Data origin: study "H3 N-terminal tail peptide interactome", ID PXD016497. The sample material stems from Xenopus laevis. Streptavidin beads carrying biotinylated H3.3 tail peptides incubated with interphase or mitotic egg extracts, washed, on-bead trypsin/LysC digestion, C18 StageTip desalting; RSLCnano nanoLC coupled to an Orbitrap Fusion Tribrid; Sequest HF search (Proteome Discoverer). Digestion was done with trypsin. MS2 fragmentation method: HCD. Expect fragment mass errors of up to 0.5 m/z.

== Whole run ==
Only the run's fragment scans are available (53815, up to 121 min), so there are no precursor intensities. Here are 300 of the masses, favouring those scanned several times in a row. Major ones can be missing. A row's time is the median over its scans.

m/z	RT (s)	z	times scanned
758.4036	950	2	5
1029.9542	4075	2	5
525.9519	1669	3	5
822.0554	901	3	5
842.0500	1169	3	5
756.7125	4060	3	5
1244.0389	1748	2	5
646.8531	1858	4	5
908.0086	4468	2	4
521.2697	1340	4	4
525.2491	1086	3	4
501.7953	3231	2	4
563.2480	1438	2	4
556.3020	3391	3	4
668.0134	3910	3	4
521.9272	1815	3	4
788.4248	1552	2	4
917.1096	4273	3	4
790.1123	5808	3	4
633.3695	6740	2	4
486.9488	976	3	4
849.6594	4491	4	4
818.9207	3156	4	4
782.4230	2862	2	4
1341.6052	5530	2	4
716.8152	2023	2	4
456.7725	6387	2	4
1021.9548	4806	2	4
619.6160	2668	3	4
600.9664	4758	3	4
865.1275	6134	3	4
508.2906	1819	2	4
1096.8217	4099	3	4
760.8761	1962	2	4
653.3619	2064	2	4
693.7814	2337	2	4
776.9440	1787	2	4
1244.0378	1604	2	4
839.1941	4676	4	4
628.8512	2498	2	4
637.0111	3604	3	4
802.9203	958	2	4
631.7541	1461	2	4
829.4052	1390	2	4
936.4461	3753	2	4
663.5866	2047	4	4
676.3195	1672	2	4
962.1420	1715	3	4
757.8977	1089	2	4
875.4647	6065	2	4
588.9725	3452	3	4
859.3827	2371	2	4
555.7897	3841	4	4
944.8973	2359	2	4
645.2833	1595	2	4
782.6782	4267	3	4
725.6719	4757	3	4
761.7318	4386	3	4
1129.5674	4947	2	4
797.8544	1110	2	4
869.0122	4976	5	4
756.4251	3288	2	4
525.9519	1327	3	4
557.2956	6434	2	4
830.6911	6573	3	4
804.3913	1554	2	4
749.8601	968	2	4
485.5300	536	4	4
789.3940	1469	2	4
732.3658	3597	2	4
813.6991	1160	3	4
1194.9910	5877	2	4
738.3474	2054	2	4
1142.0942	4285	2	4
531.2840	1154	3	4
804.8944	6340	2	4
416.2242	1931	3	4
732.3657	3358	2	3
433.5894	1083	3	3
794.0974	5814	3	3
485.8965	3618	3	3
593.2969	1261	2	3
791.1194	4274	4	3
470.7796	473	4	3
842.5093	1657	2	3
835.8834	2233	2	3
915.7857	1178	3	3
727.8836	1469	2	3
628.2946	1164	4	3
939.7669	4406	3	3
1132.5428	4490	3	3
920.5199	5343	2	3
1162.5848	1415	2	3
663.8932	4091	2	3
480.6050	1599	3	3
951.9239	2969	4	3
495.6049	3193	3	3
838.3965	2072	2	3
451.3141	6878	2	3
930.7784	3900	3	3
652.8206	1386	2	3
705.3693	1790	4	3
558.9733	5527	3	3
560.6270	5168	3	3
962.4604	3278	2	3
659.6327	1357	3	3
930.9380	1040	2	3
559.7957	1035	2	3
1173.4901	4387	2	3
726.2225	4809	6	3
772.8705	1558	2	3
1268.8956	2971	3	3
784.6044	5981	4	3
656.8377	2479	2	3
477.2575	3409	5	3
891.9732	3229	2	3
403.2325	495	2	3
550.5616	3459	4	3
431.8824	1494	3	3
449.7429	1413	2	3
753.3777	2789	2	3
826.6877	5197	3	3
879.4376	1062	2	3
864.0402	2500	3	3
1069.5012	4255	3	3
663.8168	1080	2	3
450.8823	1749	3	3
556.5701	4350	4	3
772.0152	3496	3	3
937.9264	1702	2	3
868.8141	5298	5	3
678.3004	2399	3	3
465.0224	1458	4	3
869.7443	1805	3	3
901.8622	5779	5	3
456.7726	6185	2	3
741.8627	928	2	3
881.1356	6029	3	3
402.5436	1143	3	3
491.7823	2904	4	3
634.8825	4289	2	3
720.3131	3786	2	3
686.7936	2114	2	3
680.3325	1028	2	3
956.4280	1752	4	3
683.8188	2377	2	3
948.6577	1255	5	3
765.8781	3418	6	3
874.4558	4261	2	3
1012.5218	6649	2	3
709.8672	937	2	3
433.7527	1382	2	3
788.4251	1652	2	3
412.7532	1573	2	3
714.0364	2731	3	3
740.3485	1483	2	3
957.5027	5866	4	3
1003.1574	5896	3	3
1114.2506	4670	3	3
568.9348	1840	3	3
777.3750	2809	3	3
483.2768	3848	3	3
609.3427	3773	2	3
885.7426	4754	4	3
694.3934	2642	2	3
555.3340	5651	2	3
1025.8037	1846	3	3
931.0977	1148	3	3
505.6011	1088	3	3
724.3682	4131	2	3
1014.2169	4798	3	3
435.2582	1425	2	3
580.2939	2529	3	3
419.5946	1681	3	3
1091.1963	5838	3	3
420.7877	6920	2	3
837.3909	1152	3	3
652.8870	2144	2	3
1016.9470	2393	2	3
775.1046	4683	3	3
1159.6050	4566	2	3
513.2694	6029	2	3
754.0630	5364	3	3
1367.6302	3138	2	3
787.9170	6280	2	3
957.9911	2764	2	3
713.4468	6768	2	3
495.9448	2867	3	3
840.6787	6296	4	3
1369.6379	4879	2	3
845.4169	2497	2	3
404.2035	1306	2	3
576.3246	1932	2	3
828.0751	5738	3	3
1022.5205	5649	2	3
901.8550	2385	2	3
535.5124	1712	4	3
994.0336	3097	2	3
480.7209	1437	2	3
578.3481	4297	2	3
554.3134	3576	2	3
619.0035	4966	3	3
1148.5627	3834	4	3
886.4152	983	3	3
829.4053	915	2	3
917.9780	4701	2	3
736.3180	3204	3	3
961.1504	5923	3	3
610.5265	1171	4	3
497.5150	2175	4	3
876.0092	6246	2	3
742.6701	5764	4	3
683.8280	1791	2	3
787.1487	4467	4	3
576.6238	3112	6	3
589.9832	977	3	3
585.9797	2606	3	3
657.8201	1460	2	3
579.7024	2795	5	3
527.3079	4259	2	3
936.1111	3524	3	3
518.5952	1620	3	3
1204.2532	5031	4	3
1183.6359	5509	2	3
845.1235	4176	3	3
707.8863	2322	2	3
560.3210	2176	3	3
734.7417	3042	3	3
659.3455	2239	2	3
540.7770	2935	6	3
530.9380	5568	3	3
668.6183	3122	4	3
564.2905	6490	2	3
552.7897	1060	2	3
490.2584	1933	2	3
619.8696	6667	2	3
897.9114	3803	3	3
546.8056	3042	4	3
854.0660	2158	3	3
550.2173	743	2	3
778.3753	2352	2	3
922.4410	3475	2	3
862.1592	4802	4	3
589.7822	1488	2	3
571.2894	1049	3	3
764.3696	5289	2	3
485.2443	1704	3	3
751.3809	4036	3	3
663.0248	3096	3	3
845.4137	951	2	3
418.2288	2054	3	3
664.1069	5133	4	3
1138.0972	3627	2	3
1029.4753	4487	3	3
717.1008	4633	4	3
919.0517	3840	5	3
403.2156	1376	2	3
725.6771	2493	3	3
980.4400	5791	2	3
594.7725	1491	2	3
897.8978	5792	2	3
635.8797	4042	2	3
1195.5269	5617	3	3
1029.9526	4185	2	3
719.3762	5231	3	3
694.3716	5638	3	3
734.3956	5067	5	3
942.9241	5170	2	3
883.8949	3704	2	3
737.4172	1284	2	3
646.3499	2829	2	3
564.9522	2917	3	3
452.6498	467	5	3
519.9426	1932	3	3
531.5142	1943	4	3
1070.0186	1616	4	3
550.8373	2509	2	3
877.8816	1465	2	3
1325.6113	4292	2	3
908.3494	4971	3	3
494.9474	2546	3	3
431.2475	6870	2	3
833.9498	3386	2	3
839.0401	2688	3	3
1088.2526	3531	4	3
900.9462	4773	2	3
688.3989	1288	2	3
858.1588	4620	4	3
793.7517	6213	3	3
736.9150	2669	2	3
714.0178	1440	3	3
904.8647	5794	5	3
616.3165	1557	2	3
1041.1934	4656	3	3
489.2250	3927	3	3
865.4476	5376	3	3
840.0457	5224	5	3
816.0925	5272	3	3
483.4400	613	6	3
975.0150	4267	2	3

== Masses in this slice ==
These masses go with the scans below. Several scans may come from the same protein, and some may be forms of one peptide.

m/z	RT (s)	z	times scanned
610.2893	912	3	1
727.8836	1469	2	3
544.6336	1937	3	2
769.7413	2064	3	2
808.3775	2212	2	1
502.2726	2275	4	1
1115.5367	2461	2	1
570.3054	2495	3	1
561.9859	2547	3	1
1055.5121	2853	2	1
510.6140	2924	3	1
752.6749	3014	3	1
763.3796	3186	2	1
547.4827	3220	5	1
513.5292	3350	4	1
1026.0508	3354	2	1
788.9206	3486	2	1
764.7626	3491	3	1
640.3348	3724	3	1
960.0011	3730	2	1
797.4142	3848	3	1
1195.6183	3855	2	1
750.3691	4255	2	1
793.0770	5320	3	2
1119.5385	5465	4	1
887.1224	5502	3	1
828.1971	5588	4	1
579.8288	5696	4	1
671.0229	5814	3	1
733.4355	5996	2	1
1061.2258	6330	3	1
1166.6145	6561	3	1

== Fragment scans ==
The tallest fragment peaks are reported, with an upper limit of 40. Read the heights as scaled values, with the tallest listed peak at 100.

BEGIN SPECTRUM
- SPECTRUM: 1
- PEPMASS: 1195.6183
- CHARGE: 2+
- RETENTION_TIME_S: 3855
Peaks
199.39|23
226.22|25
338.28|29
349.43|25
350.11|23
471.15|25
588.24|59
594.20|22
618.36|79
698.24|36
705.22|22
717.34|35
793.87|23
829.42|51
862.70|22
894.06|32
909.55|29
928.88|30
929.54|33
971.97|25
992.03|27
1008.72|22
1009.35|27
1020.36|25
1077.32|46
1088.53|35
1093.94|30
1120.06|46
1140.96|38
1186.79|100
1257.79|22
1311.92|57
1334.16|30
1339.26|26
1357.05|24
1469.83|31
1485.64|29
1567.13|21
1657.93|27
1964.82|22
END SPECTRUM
Peak identities:
y5 588.24
y7 +LQ 829.42
y13 1485.64
b5 618.36
b6 +S 705.22
b9 +TVD 1020.36
y6-18 698.24
b3-18 338.28
b15-17 1657.93
precursor-18^2+ 1186.79
First choice: KQVFDSTVDNSQLVLQIDNAR
P(correct): 0.90
Source protein: Keratin, type I cytoskeletal 18-B (krt18-b, Q7SY65) (or a close relative)

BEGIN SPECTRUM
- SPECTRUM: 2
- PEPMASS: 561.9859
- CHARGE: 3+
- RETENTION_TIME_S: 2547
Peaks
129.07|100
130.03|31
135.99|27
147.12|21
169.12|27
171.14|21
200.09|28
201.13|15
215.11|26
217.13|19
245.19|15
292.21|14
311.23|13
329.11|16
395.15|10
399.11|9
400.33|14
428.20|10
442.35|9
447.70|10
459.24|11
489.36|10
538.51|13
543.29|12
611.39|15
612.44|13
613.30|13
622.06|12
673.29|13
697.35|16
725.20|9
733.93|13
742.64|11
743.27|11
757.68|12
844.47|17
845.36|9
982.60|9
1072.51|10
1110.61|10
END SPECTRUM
Peak identities:
y1 +K 147.12
y5 489.36
y5^2+ 245.19
y7 +HA 697.35
y8 +F 844.47
y10 +EV 1072.51
y12^2+ +GL 622.06
y14^2+ +EL 743.27
y15^3+ +K 538.51
b2 +AK 200.09
b3 +E 329.11
b4 +L 442.35
y1-18 129.07
y6-17 543.29
y14-18^2+ 733.93
b3-18 311.23
y8 isotope 845.36
First choice: AKELGLEVFHAGTALK
P(correct): 0.99
Source protein: Trifunctional purine biosynthetic protein adenosine-3 (gart.L, A0A1L8HCS3)

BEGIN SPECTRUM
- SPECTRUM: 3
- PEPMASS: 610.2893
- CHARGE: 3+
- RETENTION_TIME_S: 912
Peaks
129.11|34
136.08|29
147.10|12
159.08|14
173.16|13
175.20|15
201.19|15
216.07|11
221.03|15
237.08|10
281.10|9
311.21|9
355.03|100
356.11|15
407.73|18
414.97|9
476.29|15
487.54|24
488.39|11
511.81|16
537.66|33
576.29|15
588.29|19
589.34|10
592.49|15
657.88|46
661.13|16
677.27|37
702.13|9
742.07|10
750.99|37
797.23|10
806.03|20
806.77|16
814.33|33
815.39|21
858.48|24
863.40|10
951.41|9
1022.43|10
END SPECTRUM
Peak identities: no ion series assigned
First choice: not identified

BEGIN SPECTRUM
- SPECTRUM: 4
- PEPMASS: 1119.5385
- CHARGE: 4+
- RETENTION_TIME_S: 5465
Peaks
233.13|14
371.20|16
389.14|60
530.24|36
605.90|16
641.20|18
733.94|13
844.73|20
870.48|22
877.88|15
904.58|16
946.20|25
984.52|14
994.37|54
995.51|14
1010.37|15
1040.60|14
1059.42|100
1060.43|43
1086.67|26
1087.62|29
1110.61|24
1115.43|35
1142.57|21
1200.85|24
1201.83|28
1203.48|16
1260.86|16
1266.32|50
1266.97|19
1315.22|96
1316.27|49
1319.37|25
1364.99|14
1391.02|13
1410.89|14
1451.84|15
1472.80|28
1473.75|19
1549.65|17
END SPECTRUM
Peak identities:
y10 1059.42
y10^2+ 530.24
y23^2+ 1266.97
y24^2+ +P 1315.22
y25^2+ +V 1364.99
b3 +IQE 371.20
b7 870.48
y11-98 1142.57
y21-98^2+ 1110.61
y23^3+ or y24-98^3+ 844.73
precursor-18^4+ 1115.43
y10 isotope 1060.43
First choice: IQEELQELSASMPYQVPTISNKPPSQNPQT(+79.97)PPGAFETGQR
P(correct): 0.65
Other contenders: IQEELQELSASMPYQVPTISNKPPS(+79.97)QNPQTPPGAFETGQR (0.10)
The doubt is over which residue is modified.
Source protein: Tuberin (tsc2.L, A0A8J1LV85), if the peptide is right

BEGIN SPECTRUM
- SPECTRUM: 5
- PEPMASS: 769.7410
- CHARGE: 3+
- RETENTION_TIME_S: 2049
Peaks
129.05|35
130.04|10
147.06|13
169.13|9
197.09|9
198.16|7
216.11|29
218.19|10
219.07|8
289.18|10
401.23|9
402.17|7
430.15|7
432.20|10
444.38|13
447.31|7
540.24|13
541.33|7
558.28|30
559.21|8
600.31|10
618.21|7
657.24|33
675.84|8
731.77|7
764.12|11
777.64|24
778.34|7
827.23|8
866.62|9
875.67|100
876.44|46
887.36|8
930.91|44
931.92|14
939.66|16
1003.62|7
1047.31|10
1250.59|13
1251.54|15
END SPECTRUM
Peak identities:
y1 +K 147.06
y2 +A 218.19
y3 +A 289.18
y9 887.36
y9^2+ 444.38
y12 +TFD 1250.59
y13^2+ +V 675.84
y15^2+ +GF 777.64
y16^2+ +V 827.23
y17^2+ +P 875.67
y18^2+ +Q 939.66
y19^2+ +K 1003.62
y20^2+ +S 1047.31
b4 430.15
b4^2+ 216.11
b5 +Q 558.28
y1-18 129.05
y4-17 401.23
y7-17 600.31
y17-18^2+ 866.62
b2-18 197.09
b5-18 540.24
y18-18^2+ or y18-17^2+ 930.91
b5 isotope 559.21
First choice: LTSKQPVGFVTFDNRAGAEAAK
P(correct): 0.99
Source protein: RNA-binding protein with multiple splicing 2 (rbpms2, Q9YGP5)

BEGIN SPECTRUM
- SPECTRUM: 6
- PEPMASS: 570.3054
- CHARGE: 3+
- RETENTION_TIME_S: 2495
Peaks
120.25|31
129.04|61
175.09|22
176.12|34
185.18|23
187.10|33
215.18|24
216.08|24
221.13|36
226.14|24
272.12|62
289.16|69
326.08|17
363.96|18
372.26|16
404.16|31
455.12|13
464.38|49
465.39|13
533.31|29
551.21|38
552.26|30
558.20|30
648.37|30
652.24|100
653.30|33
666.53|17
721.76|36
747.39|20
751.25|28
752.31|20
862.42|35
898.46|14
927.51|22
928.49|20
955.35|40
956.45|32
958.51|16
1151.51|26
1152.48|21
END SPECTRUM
Against scan 5, the neutral mass is about 598.31 Da lighter. Recurring here: that scan's b4^2+ and b5. Moved by the same mass: scan 5's y9 to 289.16 (y2 here), y12 to 652.24 (y5 here).
Peak identities:
y1 +R 175.09
y2 +N 289.16
y3 +D 404.16
y4 +F 551.21
y5 +T 652.24
y6 +V 751.25
y7 +F 898.46
y8 +G 955.35
y10 +PV 1151.51
b2 +LT 215.18
b4^2+ +SK 216.08
b5 +Q 558.20
b9 958.51
a2 187.10
immonium F 120.25
y10 isotope 1152.48
First choice: LTSKQPVGFVTFDNR
P(correct): 0.99
Source protein: RNA-binding protein with multiple splicing 2 (rbpms2, Q9YGP5)

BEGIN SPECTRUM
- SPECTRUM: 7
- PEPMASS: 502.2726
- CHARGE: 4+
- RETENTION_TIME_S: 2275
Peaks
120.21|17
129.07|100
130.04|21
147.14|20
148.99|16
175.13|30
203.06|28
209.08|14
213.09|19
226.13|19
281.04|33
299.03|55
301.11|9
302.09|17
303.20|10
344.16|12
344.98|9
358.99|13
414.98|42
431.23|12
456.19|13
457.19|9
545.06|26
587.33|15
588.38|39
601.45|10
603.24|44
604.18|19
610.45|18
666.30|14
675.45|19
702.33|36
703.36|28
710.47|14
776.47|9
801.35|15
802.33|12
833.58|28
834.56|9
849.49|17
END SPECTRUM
Peak identities:
y1 +R 175.13
y15^3+ 588.38
b5^2+ 281.04
b12^2+ 666.30
b4-18 456.19
b7-17 801.35
b2-18 or y3^2+ 226.13
immonium F 120.21
First choice: KDTESRTPSSIQLLFQR
P(correct): 0.95
Source protein: DNA polymerase eta (polh.S, Q6DCL9)

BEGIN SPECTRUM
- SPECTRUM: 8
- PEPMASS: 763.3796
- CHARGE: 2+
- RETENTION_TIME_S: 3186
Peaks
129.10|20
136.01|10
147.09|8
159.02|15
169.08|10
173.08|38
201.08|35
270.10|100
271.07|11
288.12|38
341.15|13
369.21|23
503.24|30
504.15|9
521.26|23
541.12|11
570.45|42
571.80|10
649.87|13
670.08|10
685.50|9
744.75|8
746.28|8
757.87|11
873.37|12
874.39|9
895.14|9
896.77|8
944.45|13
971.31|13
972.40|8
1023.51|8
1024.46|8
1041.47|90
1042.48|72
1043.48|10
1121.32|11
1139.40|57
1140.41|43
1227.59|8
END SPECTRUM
Peak identities:
y1 +K 147.09
y5 503.24
y9 971.31
y10 +A 1042.48
y11 +P 1139.40
y11^2+ 570.45
b2 +SL 201.08
b3 +S 288.12
b10 1023.51
y1-18 129.10
y7-98 685.50
y9-98 873.37
y10-98 944.45
y11-98 1041.47
y11-98^2+ 521.26
y13-98 1227.59
b3-18 270.10
b4-18 369.21
a2 173.08
y5 isotope 504.15
y9 isotope 972.40
y10 isotope 1043.48
y11 isotope 1140.41
First choice: SLSVPASTLS(+79.97)PSTAK
P(correct): 0.95
Source protein: Tuberin (tsc2.L, A0A8J1LV85)

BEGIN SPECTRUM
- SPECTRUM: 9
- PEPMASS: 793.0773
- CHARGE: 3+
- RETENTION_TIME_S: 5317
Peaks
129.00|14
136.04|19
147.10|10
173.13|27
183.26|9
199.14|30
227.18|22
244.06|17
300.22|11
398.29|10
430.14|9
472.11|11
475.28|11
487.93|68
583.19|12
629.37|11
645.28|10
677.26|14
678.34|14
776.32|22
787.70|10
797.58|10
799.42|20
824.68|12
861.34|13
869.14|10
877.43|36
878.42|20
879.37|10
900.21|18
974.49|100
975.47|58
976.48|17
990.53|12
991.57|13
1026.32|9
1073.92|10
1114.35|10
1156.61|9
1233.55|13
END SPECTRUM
Peak identities:
y1 +K 147.10
y4 +QTV 475.28
y6 +TT 677.26
y7 +V 776.32
y9 +PT 974.49
y9^2+ 487.93
b2 +LL 227.18
b9 990.53
b11 +QD 1233.55
y1-18 129.00
y15-18^2+ 799.42
a2 199.14
y8 or b8 877.43
y9 isotope 975.47
First choice: LLEGDSFDLQDAVPTVTTQTVK
P(correct): 0.90
Source protein: Keratin, type I cytoskeletal 18-B (krt18-b, Q7SY65) (or a close relative)

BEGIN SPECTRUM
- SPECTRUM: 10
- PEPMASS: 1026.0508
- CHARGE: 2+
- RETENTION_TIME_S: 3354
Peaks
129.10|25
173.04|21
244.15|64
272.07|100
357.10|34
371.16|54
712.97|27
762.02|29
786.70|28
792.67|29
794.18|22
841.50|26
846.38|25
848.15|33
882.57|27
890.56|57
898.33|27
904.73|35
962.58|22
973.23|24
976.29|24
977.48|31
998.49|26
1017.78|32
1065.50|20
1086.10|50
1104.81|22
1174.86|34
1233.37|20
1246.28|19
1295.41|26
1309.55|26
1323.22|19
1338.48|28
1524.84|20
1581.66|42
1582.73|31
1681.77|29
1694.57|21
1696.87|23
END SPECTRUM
Peak identities:
y3 +IPK 357.10
y8 977.48
y13 1524.84
y14 +G 1581.66
y16^2+ +VV 890.56
b2 +TA 173.04
b3 +V 272.07
b4 +V 371.16
b16^2+ 848.15
b17^2+ +I 904.73
y1-18 129.10
b14-18^2+ 712.97
y2 or a3 244.15
precursor-17^2+ 1017.78
y14 isotope 1582.73
First choice: TAVVVGCITDDVRIHDIPK
P(correct): 0.90
Source protein: Large ribosomal subunit protein uL15/eL18 domain-containing protein (XELAEV_18035926mg, A0A974CHT5)

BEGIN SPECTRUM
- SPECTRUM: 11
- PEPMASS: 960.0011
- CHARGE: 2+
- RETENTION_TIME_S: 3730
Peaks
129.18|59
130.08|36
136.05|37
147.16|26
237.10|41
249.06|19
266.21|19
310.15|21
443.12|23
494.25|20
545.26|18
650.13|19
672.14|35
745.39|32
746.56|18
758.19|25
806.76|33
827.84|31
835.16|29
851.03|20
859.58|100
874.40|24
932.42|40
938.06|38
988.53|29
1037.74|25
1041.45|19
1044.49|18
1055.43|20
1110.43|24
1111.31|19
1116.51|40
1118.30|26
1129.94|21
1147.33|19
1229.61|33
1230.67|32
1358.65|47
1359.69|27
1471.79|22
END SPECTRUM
Peak identities:
y1 +K 147.16
y4 +RNQ 545.26
y6 +SL 745.39
y7 +E 874.40
y8^2+ +L 494.25
y9 +E 1116.51
y10 +I 1229.61
y11 +E 1358.65
y12 +L 1471.79
b8 932.42
b6-18 672.14
y6 isotope 746.56
y10 isotope 1230.67
y11 isotope 1359.69
First choice: TMQSLEIELESLRNQK
P(correct): 0.99
Source protein: Keratin, type I cytoskeletal 18-B (krt18-b, Q7SY65) (or a close relative)

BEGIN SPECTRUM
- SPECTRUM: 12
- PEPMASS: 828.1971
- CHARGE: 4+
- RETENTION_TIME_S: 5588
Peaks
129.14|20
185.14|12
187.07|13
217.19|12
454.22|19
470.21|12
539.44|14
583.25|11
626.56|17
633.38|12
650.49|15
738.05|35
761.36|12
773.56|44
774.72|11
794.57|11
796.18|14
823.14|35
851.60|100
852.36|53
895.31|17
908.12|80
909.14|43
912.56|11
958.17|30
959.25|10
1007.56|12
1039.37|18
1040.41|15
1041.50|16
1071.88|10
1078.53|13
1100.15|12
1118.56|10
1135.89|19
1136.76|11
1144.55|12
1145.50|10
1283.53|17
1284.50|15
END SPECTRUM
Peak identities:
y9 1007.56
y10 +H 1144.55
y14^2+ 738.05
y15^2+ +A 773.56
y16^2+ +V 823.14
y17^2+ +G 851.60
y18^2+ +I 908.12
y21^2+ +DLV 1071.88
y22^2+ +G 1100.15
y23^2+ +A 1135.89
b4 470.21
b5 +L 583.25
b8 +DTI 912.56
b12 1283.53
y1-18 129.14
b8-17 895.31
a2 217.19
y10 isotope 1145.50
b12 isotope 1284.50
First choice: MLPQLDTIQAGDLVIGVASSGVHSNGFSLVRK
P(correct): 0.90
Source protein: Trifunctional purine biosynthetic protein adenosine-3 (gart.L, A0A1L8HCS3)

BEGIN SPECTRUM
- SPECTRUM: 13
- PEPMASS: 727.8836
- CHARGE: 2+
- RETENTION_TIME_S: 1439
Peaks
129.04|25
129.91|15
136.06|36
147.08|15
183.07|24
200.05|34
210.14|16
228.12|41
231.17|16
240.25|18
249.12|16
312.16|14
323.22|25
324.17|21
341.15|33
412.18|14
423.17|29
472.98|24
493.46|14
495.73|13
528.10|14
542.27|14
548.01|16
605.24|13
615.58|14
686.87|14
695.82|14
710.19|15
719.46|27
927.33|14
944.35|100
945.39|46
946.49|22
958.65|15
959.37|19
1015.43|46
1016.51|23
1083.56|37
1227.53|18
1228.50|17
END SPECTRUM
Peak identities:
y1 +K 147.08
y7 605.24
y11 944.35
y11^2+ 472.98
y12 +A 1015.43
y14 +LV 1227.53
b2 +QV 228.12
b3 +L 341.15
y1-18 129.04
y11-17 927.33
b2-18 210.14
b3-18 323.22
b4-17 423.17
a2 200.05
a4 412.18
y11 isotope 945.39
y12 isotope 1016.51
y14 isotope 1228.50
First choice: QVLVAPGNAGTAGDGK
P(correct): 0.90
Source protein: Trifunctional purine biosynthetic protein adenosine-3 (gart.L, A0A1L8HCS3)

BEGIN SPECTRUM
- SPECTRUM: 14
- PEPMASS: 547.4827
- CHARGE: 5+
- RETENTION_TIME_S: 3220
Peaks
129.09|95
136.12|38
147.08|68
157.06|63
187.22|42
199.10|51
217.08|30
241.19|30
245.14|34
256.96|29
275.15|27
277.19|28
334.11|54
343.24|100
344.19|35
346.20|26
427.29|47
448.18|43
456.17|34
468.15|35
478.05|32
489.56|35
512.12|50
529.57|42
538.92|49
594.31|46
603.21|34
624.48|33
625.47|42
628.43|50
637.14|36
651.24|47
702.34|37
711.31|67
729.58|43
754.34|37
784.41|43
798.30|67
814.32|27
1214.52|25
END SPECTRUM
Peak identities:
y1 +K 147.08
y2 +Q 275.15
y6 711.31
y7 +S 798.30
b2 +TD 217.08
b3 +E 346.20
b6 +GHP 637.14
b7 +F 784.41
y1-18 129.09
b22-18^3+ 814.32
First choice: TDEGHPFKPLLEKDITLSSDSFQK selected as M+1
P(correct): 0.90
Source protein: Reticulon-3-A (rtn3-a, Q5J6M8)

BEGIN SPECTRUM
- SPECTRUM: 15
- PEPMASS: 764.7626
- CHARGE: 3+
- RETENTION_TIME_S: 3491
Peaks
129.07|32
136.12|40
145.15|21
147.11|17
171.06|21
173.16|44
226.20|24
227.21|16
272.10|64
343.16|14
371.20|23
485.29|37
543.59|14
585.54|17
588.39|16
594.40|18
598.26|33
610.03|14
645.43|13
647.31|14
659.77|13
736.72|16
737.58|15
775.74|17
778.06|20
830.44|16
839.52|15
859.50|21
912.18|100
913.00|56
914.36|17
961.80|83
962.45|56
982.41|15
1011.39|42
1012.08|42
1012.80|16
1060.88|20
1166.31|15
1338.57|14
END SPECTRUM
Relative to scan 10, the neutral mass is about 241.18 Da heavier. Recurring here: scan 10's b2, b3 and b4. Shifted by that mass, divided by the ion's charge: scan 10's y3 to 598.26 (y5 here), y16^2+ to 1011.39 (y18^2+ here).
Peak identities:
y1 +K 147.11
y4 +PKL 485.29
y5 +I 598.26
y10^2+ 610.03
y13^2+ +TDD 775.74
y16^2+ +GCI 912.18
y17^2+ +V 961.80
y18^2+ +V 1011.39
y19^2+ +V 1060.88
b2 +TA 173.16
b3 +V 272.10
b4 +V 371.20
y1-18 129.07
a2 145.15
a4 343.16
First choice: TAVVVGCITDDVRIHDIPKLK
P(correct): 0.90
Source protein: Large ribosomal subunit protein uL15/eL18 domain-containing protein (XELAEV_18035926mg, A0A974CHT5)

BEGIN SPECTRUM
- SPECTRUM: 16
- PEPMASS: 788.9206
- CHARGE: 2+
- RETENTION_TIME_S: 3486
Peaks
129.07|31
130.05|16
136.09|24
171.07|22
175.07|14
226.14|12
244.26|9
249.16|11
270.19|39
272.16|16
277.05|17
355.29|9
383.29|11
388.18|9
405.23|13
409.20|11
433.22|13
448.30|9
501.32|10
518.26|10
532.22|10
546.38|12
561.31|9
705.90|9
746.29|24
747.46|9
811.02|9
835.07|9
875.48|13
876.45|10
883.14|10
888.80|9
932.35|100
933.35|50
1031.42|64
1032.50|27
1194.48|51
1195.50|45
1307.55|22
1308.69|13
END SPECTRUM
Peak identities:
y1 +R 175.07
y4 +GSE 448.30
y5 +I 561.31
y7 +GQ 746.29
y8 +E 875.48
y9 +G 932.35
y10 +V 1031.42
y11 +Y 1194.48
y12 +L 1307.55
b2 +IG 171.07
b3 +V 270.19
b4 +L 383.29
b5 +Y 546.38
a4 355.29
a5 518.26
immonium Y 136.09
y7 isotope 747.46
y9 isotope 933.35
y10 isotope 1032.50
y11 isotope 1195.50
y12 isotope 1308.69
First choice: IGVLYVGEGQIGSER
P(correct): 0.99
Source protein: Tuberin (tsc2.L, A0A8J1LV85)

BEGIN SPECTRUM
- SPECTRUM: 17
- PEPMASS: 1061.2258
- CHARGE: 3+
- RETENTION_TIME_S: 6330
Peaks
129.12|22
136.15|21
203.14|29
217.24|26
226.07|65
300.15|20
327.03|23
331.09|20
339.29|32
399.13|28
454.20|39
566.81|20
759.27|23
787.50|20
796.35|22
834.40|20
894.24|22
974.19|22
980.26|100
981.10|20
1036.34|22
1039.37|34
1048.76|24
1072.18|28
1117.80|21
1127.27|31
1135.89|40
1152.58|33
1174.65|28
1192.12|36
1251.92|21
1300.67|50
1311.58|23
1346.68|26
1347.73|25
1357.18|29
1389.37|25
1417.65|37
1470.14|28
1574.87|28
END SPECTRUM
Against scan 12, the neutral mass is about 128.10 Da lighter. Shifted by that mass, divided by the ion's charge: that scan's y16^2+ to 759.27 (y15^2+ here), y17^2+ to 787.50 (y16^2+ here), y22^2+ to 1036.34 (y21^2+ here).
Peak identities:
y13 1346.68
y14 +A 1417.65
y15^2+ +V 759.27
y16^2+ +G 787.50
y21^2+ 1036.34
y23^2+ +QA 1135.89
y24^2+ +I 1192.12
y26^2+ +DT 1300.67
y27^2+ +L 1357.18
y29^3+ +PQ 980.26
b23^2+ 1152.58
b28-18^2+ 1389.37
a2 217.24
y29-18^3+ or y29-17^3+ 974.19
y13 isotope 1347.73
First choice: MLPQLDTIQAGDLVIGVASSGVHSNGFSLVR
P(correct): 0.90
Source protein: Trifunctional purine biosynthetic protein adenosine-3 (gart.L, A0A1L8HCS3)

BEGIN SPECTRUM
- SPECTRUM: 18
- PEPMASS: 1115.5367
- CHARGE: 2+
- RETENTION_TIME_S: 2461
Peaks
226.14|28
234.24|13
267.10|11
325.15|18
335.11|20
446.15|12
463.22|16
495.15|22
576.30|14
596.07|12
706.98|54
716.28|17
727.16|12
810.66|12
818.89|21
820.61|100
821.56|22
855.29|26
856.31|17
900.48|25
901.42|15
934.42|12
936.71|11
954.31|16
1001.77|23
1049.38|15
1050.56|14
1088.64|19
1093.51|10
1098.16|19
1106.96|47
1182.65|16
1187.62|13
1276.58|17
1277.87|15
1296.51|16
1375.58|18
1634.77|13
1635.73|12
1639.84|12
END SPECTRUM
Peak identities:
y2 +SK 234.24
y3 +T 335.11
y4 +Q 463.22
y5 +L 576.30
y8 +TQE 934.42
y9 +D 1049.38
y11 +NI 1276.58
y12 +V 1375.58
y14 +MQ 1634.77
b4 495.15
b5 +T 596.07
b6 +M 727.16
b7 +Q 855.29
b8 +V 954.31
b11 +NID 1296.51
y4-17 446.15
precursor-18^2+ 1106.96
b7 isotope 856.31
y14 isotope 1635.73
First choice: VEEHTMQVNIDTQELQTSK
P(correct): 0.99
Source protein: Keratin, type I cytoskeletal 18-B (krt18-b, Q7SY65) (or a close relative)

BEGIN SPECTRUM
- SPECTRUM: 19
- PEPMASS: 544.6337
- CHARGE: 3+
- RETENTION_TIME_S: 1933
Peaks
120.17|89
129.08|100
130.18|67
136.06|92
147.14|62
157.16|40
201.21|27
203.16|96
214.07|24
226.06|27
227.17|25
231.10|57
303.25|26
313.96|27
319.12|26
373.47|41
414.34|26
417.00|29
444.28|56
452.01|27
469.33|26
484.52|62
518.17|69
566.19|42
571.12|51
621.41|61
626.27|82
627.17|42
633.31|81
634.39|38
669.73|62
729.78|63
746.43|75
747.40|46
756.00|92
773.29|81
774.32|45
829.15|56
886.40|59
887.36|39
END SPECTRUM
Peak identities:
y1 +K 147.14
y5 518.17
y6 +D 633.31
y7 +L 746.43
b6 626.27
b6^2+ 313.96
b7 +F 773.29
b8 +L 886.40
b2-18 226.06
a5 469.33
a1 or y1-18 129.08
immonium F 120.17
b6 isotope 627.17
y6 isotope 634.39
y7 isotope 747.40
b7 isotope 774.32
b8 isotope 887.36
First choice: RSPVGEFLLDGGRTK
P(correct): 0.99
Source protein: Tuberin (tsc2.L, A0A8J1LV85)

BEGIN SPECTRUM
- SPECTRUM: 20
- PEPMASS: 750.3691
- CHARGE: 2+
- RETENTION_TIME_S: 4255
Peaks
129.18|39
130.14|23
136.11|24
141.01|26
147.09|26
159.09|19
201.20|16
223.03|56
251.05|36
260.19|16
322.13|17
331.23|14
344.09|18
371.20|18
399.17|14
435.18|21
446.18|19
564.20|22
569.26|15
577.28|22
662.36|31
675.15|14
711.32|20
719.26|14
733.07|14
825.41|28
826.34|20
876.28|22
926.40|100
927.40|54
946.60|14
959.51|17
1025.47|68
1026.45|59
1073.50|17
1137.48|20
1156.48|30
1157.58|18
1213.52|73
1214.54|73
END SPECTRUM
Peak identities:
y2 +FR 322.13
y3 +I 435.18
y4 +E 564.20
y5 +F 711.32
y6 +N 825.41
y7 +T 926.40
y8 +V 1025.47
y9 +M 1156.48
y10 +G 1213.52
b2 +GT 159.09
b4 +QG 344.09
b7 +MVT 675.15
y11-18^2+ 662.36
b2-18 141.01
y7 isotope 927.40
y9 isotope 1157.58
First choice: GTQGMVTNFEIFR
P(correct): 0.99
Source protein: Eukaryotic translation initiation factor 3 subunit B (eif3b, Q569Z1)

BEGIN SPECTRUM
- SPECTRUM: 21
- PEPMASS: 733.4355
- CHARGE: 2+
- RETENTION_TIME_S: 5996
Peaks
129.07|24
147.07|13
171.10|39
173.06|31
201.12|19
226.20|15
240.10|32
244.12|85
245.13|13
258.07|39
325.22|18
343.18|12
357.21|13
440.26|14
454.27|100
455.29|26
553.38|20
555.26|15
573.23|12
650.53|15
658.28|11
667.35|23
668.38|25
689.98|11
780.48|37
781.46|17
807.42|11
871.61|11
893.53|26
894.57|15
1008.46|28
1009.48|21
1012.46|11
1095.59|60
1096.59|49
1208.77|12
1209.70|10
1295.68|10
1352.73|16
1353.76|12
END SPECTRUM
Peak identities:
y1 +K 147.07
y2 +P 244.12
y3 +L 357.21
y4 +P 454.27
y5 +V 553.38
y6 +N 667.35
y7 +L 780.48
y8 +L 893.53
y9 +D 1008.46
y10 +S 1095.59
y11 +L 1208.77
y12 +S 1295.68
y13 +G 1352.73
b2 +IG 171.10
b3 +S 258.07
b6 +LSD 573.23
b10 1012.46
y1-18 129.07
y2-18 226.20
b3-18 240.10
b5-18 440.26
b6-18 555.26
a4 343.18
a7 658.28
y4 isotope 455.29
y7 isotope 781.46
y8 isotope 894.57
y9 isotope 1009.48
y10 isotope 1096.59
y11 isotope 1209.70
y13 isotope 1353.76
First choice: IGSLSDLLNVPLPK
P(correct): 0.99
Source protein: Elongin-A isoform X1 (LOC108716910, A0A8J0VBB1)

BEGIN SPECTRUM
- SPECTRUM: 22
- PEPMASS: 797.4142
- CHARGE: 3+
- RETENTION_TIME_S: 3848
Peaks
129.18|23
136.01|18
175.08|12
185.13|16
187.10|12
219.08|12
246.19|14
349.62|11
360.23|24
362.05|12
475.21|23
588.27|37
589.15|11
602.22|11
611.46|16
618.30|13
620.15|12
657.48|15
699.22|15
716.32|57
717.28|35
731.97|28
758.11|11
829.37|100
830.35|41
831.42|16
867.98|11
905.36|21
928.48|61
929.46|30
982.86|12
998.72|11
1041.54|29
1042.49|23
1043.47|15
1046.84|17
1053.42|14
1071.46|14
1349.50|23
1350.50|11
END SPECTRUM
Same neutral mass as scan 1, at another charge and at about the same time. Shared peaks include that scan's b5, y5 and y7.
Peak identities:
y1 +R 175.08
y2 +A 246.19
y3 +N 360.23
y4 +D 475.21
y5 +I 588.27
y6 +Q 716.32
y7 +L 829.37
y8 +V 928.48
y9 +L 1041.54
b2^2+ +KQ 129.18
b5 +VFD 618.30
b8 +STV 905.36
b11^2+ +DNS 611.46
b12 +Q 1349.50
b13^2+ +L 731.97
y6-17 699.22
b11-18^2+ 602.22
y5 isotope 589.15
y6 isotope 717.28
y7 isotope 830.35
y8 isotope 929.46
y9 isotope 1042.49
b12 isotope 1350.50
First choice: KQVFDSTVDNSQLVLQIDNAR
P(correct): 0.99
Source protein: Keratin, type I cytoskeletal 18-B (krt18-b, Q7SY65) (or a close relative)

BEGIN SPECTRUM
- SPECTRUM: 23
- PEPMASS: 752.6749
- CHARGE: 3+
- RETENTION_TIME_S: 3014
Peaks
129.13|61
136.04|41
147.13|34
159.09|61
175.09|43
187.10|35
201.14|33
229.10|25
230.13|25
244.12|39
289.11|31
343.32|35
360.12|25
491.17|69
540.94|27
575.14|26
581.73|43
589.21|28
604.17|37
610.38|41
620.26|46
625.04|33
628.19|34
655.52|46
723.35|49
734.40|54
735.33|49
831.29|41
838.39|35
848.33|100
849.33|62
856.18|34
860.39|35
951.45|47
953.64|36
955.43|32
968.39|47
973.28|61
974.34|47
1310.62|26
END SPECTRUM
Peak identities:
y1 +R 175.09
y2 +N 289.11
y3 +A 360.12
y4 +M 491.17
y5 +E 620.26
y6 +N 734.40
y7 +N 848.33
b5 610.38
b6 +L 723.35
b7 +D 838.39
b8 +I 951.45
b9^2+ +E 540.94
b11^2+ +ND 655.52
y7 isotope 849.33
First choice: INNMHLDIENDVNNEMANR
P(correct): 0.99
Source protein: CYFIP-related Rac1 interactor A isoform X1 (cyria.L, A0A8J0V9K4)

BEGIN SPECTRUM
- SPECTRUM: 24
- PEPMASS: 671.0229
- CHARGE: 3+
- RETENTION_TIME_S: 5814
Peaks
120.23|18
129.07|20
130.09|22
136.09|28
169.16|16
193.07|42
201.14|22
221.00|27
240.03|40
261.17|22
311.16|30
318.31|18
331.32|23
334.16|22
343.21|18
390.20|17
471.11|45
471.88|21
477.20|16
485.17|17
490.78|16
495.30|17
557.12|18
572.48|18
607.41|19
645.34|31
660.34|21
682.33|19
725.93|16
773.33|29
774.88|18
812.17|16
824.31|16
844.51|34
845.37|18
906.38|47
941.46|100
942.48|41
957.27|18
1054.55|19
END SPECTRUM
Peak identities:
y3 +AIK 331.32
y6 +AQD 645.34
y7 +Q 773.33
y8 +A 844.51
y9 +P 941.46
y9^2+ 471.11
y10 +L 1054.55
b2 +GY 221.00
b3 +I 334.16
y1-18 129.07
y1-17 130.09
a2 193.07
immonium Y 136.09
y8 isotope 845.37
y9 isotope 942.48
First choice: GYIFLEYALPAQAQDAIK
P(correct): 0.90
Source protein: a variant or close relative of Eukaryotic translation initiation factor 3 subunit B (eif3b, Q569Z1)

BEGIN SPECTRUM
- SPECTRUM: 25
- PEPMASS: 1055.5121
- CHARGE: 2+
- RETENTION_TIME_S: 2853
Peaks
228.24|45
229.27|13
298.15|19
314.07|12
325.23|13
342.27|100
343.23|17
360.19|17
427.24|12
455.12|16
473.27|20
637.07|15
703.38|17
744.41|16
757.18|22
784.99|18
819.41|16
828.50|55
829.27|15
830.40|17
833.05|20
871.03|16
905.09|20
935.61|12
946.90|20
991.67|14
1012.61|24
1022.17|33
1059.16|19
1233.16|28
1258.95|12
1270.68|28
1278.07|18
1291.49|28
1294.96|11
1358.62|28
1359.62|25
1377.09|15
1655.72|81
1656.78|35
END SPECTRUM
Peak identities:
y3 +ANR 360.19
y4 +L 473.27
y7 +NNE 830.40
y12 1358.62
y13^2+ +E 744.41
y15 +PA 1655.72
y15^2+ 828.50
b2 +IN 228.24
b4 +NL 455.12
y15-18^2+ 819.41
b3-17 325.23
a3 314.07
a4 427.24
b3 or y3-18 342.27
y12 isotope 1359.62
y15 isotope 1656.78
First choice: INNLPAEGENEVNNELANR
P(correct): 0.90
Source protein: a variant or close relative of CYFIP-related Rac1 interactor A isoform X1 (cyria.L, A0A8J0V9K4)

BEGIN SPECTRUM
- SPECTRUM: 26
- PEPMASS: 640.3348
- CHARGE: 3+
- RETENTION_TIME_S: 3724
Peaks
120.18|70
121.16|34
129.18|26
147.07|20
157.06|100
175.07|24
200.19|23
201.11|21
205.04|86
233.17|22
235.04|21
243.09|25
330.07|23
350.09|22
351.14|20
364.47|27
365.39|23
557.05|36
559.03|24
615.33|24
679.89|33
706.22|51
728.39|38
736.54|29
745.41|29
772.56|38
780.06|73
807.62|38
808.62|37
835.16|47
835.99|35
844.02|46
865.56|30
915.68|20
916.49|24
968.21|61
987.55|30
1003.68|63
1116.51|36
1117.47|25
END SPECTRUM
The same neutral mass as scan 11, at another charge and at about the same time. The peaks in common include that scan's y1, y6 and y9.
Peak identities:
y1 +K 147.07
y6 745.41
y8 +LE 987.55
y9 +E 1116.51
y9^2+ 559.03
y10^2+ +I 615.33
y11^2+ +E 679.89
y12^2+ +L 736.54
y13^2+ +S 780.06
y14^2+ +Q 844.02
b2 +TM 233.17
y1-18 129.18
a2 205.04
y8^3+ or y5^2+ 330.07
y9 isotope 1117.47
First choice: TMQSLEIELESLRNQK
P(correct): 0.99
Source protein: Keratin, type I cytoskeletal 18-B (krt18-b, Q7SY65) (or a close relative)

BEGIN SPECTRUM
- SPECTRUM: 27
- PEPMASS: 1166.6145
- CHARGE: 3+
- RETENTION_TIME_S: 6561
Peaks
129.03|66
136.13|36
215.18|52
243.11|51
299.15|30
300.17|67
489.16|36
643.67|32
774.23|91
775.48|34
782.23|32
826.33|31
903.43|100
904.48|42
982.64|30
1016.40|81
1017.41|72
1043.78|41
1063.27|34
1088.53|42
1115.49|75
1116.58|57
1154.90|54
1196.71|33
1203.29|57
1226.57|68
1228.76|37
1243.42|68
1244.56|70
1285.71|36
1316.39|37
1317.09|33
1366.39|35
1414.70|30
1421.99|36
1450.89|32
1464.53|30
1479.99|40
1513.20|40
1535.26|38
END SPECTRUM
Peak identities:
y4 489.16
y7 +GLD 774.23
y8 +E 903.43
y9 +I 1016.40
y10 +V 1115.49
y11 +Q 1243.42
y23^2+ 1316.39
y25^2+ +LV 1421.99
b2 +IE 243.11
b3 +G 300.17
y1-18 129.03
a2 215.18
immonium Y 136.13
y8 isotope 904.48
y10 isotope 1116.58
First choice: IEGLQNLVNLRELYLSDNGIQVIEGLDNNNK
P(correct): 0.90
Source protein: Protein phosphatase 1 regulatory subunit 7 (ppp1r7.L, A0A974CW24)

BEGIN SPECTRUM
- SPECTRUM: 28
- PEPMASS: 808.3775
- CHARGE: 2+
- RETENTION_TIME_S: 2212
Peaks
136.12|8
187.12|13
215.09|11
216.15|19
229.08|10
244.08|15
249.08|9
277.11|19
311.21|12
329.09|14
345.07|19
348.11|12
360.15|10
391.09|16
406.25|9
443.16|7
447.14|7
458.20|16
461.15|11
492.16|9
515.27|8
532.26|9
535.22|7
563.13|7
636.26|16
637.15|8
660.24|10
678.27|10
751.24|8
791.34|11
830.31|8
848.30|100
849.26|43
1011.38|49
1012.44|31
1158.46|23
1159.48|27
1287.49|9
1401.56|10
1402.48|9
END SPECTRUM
Peak identities:
y4 406.25
y5 +E 535.22
y6 +T 636.26
y8 +PD 848.30
y9 +Y 1011.38
y10 +F 1158.46
y11 +E 1287.49
y12 +N 1401.56
b2 +IT 215.09
b3 +N 329.09
b4 +E 458.20
y8-18 830.31
b3-18 311.21
a2 187.12
y7 or b6-17 751.24
immonium Y 136.12
y6 isotope 637.15
y8 isotope 849.26
y9 isotope 1012.44
y12 isotope 1402.48
First choice: ITNEFYPDTEGTTK
P(correct): 0.99
Source protein: a variant or close relative of Eukaryotic translation initiation factor 3 subunit B (eif3b, Q569Z1)

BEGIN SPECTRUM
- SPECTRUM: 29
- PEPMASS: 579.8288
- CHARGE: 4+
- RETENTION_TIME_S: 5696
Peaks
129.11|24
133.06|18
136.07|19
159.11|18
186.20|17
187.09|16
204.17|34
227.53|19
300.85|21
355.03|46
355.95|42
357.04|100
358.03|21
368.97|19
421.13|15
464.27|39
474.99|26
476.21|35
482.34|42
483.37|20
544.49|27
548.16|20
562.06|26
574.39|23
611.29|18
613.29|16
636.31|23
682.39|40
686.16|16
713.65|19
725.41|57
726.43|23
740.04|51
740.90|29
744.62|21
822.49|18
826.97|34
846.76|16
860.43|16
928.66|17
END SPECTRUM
Peak identities:
y2 +GK 204.17
y3^2+ +L 159.11
y4 +F 464.27
y12^2+ 682.39
y13^2+ +D 740.04
b2^2+ +LR 136.07
b4 +VI 482.34
b5 +E 611.29
b6 +N 725.41
b14^2+ 826.97
y1-18 129.11
y2-18 186.20
b6 isotope 726.43
First choice: LRVIENLDSLRDLDSLFLGK
P(correct): 0.99
Source protein: Protein phosphatase 1 regulatory subunit 7 (ppp1r7.L, A0A974CW24)

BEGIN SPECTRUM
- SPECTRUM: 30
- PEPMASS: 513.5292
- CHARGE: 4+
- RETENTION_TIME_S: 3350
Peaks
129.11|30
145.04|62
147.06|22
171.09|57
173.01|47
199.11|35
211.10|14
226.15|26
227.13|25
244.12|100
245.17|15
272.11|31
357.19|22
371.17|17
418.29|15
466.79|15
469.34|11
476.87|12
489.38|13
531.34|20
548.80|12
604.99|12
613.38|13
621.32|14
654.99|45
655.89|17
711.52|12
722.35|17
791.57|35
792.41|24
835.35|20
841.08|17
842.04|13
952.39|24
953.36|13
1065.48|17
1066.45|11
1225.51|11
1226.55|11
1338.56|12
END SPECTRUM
The same neutral mass as scan 10, in a different charge state and at about the same time. The peaks in common include scan 10's b2, b3, b4 and y3.
Peak identities:
y1 +K 147.06
y2 +P 244.12
y3 +I 357.19
y6 +IHD 722.35
y8^2+ +VR 489.38
y11^2+ +TDD 654.99
y12^2+ +I 711.52
y14^2+ +GC 791.57
y15^2+ +V 841.08
b2 +TA 173.01
b3 +V 272.11
b4 +V 371.17
y1-18 129.11
y2-18 226.15
a2 145.04
First choice: TAVVVGCITDDVRIHDIPK
P(correct): 0.99
Source protein: Large ribosomal subunit protein uL15/eL18 domain-containing protein (XELAEV_18035926mg, A0A974CHT5)

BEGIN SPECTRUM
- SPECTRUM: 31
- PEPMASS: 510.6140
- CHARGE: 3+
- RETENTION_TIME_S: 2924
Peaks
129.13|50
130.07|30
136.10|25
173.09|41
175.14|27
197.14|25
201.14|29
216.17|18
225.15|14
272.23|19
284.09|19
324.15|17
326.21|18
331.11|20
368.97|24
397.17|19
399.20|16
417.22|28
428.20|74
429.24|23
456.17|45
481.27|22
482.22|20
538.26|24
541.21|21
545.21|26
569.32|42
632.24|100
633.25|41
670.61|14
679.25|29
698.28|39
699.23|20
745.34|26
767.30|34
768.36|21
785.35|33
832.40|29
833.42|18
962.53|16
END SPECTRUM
Peak identities:
y1 +R 175.14
y3 +LE 417.22
y4 +Q 545.21
y5 +S 632.24
y6 +L 745.34
y7 +S 832.40
y8^2+ +E 481.27
y9^2+ +L 538.26
b3 +RIE 399.20
b4 +G 456.17
b5 +L 569.32
b6 +E 698.28
b7 +S 785.35
b7-18 767.30
a1 129.13
a4 428.20
y5 isotope 633.25
b6 isotope 699.23
b7-18 isotope 768.36
y7 isotope 833.42
First choice: RIEGLESLSQLER
P(correct): 0.99
Source protein: Protein phosphatase 1 regulatory subunit 7 (ppp1r7.L, A0A974CW24)

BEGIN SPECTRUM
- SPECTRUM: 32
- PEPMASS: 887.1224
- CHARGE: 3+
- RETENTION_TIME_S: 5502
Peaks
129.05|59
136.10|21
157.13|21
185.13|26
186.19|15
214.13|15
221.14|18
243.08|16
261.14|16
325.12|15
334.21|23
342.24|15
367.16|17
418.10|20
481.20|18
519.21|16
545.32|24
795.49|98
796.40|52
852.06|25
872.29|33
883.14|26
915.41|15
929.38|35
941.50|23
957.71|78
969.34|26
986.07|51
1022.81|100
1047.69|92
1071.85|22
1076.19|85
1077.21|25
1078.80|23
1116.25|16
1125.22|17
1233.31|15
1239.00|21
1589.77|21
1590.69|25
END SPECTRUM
Compared with scan 24, the neutral mass is about 648.30 Da heavier. Shared peaks include that scan's b2 and b3. Moved by the same mass: that scan's y9 to 1589.77 (y15 here).
Peak identities:
y3 +GYK 367.16
y7 795.49
y15 1589.77
y16^2+ +L 852.06
y18^2+ +YA 969.34
b2 +GY 221.14
b3 +I 334.21
b4 +F 481.20
b8 957.71
y1-18 129.05
immonium Y 136.10
y7 isotope 796.40
y15 isotope 1590.69
First choice: GYIFLEYALPAQAQDAIKNADGYK
P(correct): 0.90
Source protein: a variant or close relative of Eukaryotic translation initiation factor 3 subunit B (eif3b, Q569Z1)

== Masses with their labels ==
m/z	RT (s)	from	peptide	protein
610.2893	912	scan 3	no label	-
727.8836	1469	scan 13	QVLVAPGNAGTAGDGK	gart.L
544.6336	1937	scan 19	RSPVGEFLLDGGRTK	tsc2.L
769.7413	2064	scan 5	LTSKQPVGFVTFDNRAGAEAAK	rbpms2
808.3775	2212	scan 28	ITNEFYPDTEGTTK	a variant or close relative of eif3b
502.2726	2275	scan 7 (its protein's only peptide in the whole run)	KDTESRTPSSIQLLFQR	polh.S (rests on one peptide)
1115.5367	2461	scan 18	VEEHTMQVNIDTQELQTSK	krt18-b (or a close relative)
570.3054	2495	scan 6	LTSKQPVGFVTFDNR	rbpms2
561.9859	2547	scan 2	AKELGLEVFHAGTALK	gart.L
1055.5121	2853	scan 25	INNLPAEGENEVNNELANR	a variant or close relative of cyria.L
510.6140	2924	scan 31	RIEGLESLSQLER	ppp1r7.L
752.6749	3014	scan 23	INNMHLDIENDVNNEMANR	cyria.L
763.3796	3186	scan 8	SLSVPASTLS(+79.97)PSTAK	tsc2.L
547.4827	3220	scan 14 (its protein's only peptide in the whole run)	TDEGHPFKPLLEKDITLSSDSFQK selected as M+1	rtn3-a (rests on one peptide)
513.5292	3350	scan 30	TAVVVGCITDDVRIHDIPK	Large ribosomal subunit protein uL15/eL18 domain-containing protein (A0A974CHT5)
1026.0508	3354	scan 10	TAVVVGCITDDVRIHDIPK	Large ribosomal subunit protein uL15/eL18 domain-containing protein (A0A974CHT5)
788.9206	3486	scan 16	IGVLYVGEGQIGSER	tsc2.L
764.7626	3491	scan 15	TAVVVGCITDDVRIHDIPKLK	Large ribosomal subunit protein uL15/eL18 domain-containing protein (A0A974CHT5)
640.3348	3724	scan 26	TMQSLEIELESLRNQK	krt18-b (or a close relative)
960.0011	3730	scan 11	TMQSLEIELESLRNQK	krt18-b (or a close relative)
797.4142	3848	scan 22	KQVFDSTVDNSQLVLQIDNAR	krt18-b (or a close relative)
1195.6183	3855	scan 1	KQVFDSTVDNSQLVLQIDNAR	krt18-b (or a close relative)
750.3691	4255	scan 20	GTQGMVTNFEIFR	eif3b
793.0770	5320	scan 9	LLEGDSFDLQDAVPTVTTQTVK	krt18-b (or a close relative)
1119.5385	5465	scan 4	IQEELQELSASMPYQVPTISNKPPSQNPQT(+79.97)PPGAFETGQR (uncertain)	tsc2.L, if the peptide is right
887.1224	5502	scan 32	GYIFLEYALPAQAQDAIKNADGYK	a variant or close relative of eif3b
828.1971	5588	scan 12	MLPQLDTIQAGDLVIGVASSGVHSNGFSLVRK	gart.L
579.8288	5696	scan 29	LRVIENLDSLRDLDSLFLGK	ppp1r7.L
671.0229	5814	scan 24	GYIFLEYALPAQAQDAIK	a variant or close relative of eif3b
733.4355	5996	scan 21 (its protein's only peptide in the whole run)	IGSLSDLLNVPLPK	Elongin-A isoform X1 (A0A8J0VBB1) (rests on one peptide)
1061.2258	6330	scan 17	MLPQLDTIQAGDLVIGVASSGVHSNGFSLVR	gart.L
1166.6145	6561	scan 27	IEGLQNLVNLRELYLSDNGIQVIEGLDNNNK	ppp1r7.L

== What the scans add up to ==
- Scans 1, 9, 11, 18, 22 and 26: 4 peptides of Keratin, type I cytoskeletal 18-B (krt18-b, Q7SY65). These scans cover residues 140-160, 277-295, 304-319 and 385-406 of its 432 residues. 1 of the peptides could also come from a close relative.
- Scans 2, 12, 13 and 17: 4 peptides of Trifunctional purine biosynthetic protein adenosine-3 (gart.L, A0A1L8HCS3). These scans cover residues 29-44, 360-375 and 598-629 of its 1013 residues.
- Scans 5 and 6: 2 peptides of RNA-binding protein with multiple splicing 2 (rbpms2, Q9YGP5). These scans cover residues 53-74 of its 196 residues.
- Scans 8, 16 and 19: 3 peptides of Tuberin (tsc2.L, A0A8J1LV85). These scans cover residues 1041-1055, 1242-1256 and 1548-1562 of its 1810 residues. Scan 4 may belong here too.
- Scans 10, 15 and 30: 2 peptides of Large ribosomal subunit protein uL15/eL18 domain-containing protein (XELAEV_18035926mg, A0A974CHT5). These scans cover residues 124-144 of its 233 residues.
- Scans 20, 24, 28 and 32: 4 peptides of Eukaryotic translation initiation factor 3 subunit B (eif3b, Q569Z1) or of its close relatives.
- Scans 23 and 25: 2 peptides of CYFIP-related Rac1 interactor A isoform X1 (cyria.L, A0A8J0V9K4) or of its close relatives.
- Scans 27, 29 and 31: 3 peptides of Protein phosphatase 1 regulatory subunit 7 (ppp1r7.L, A0A974CW24). These scans cover residues 177-189, 219-238 and 266-296 of its 381 residues.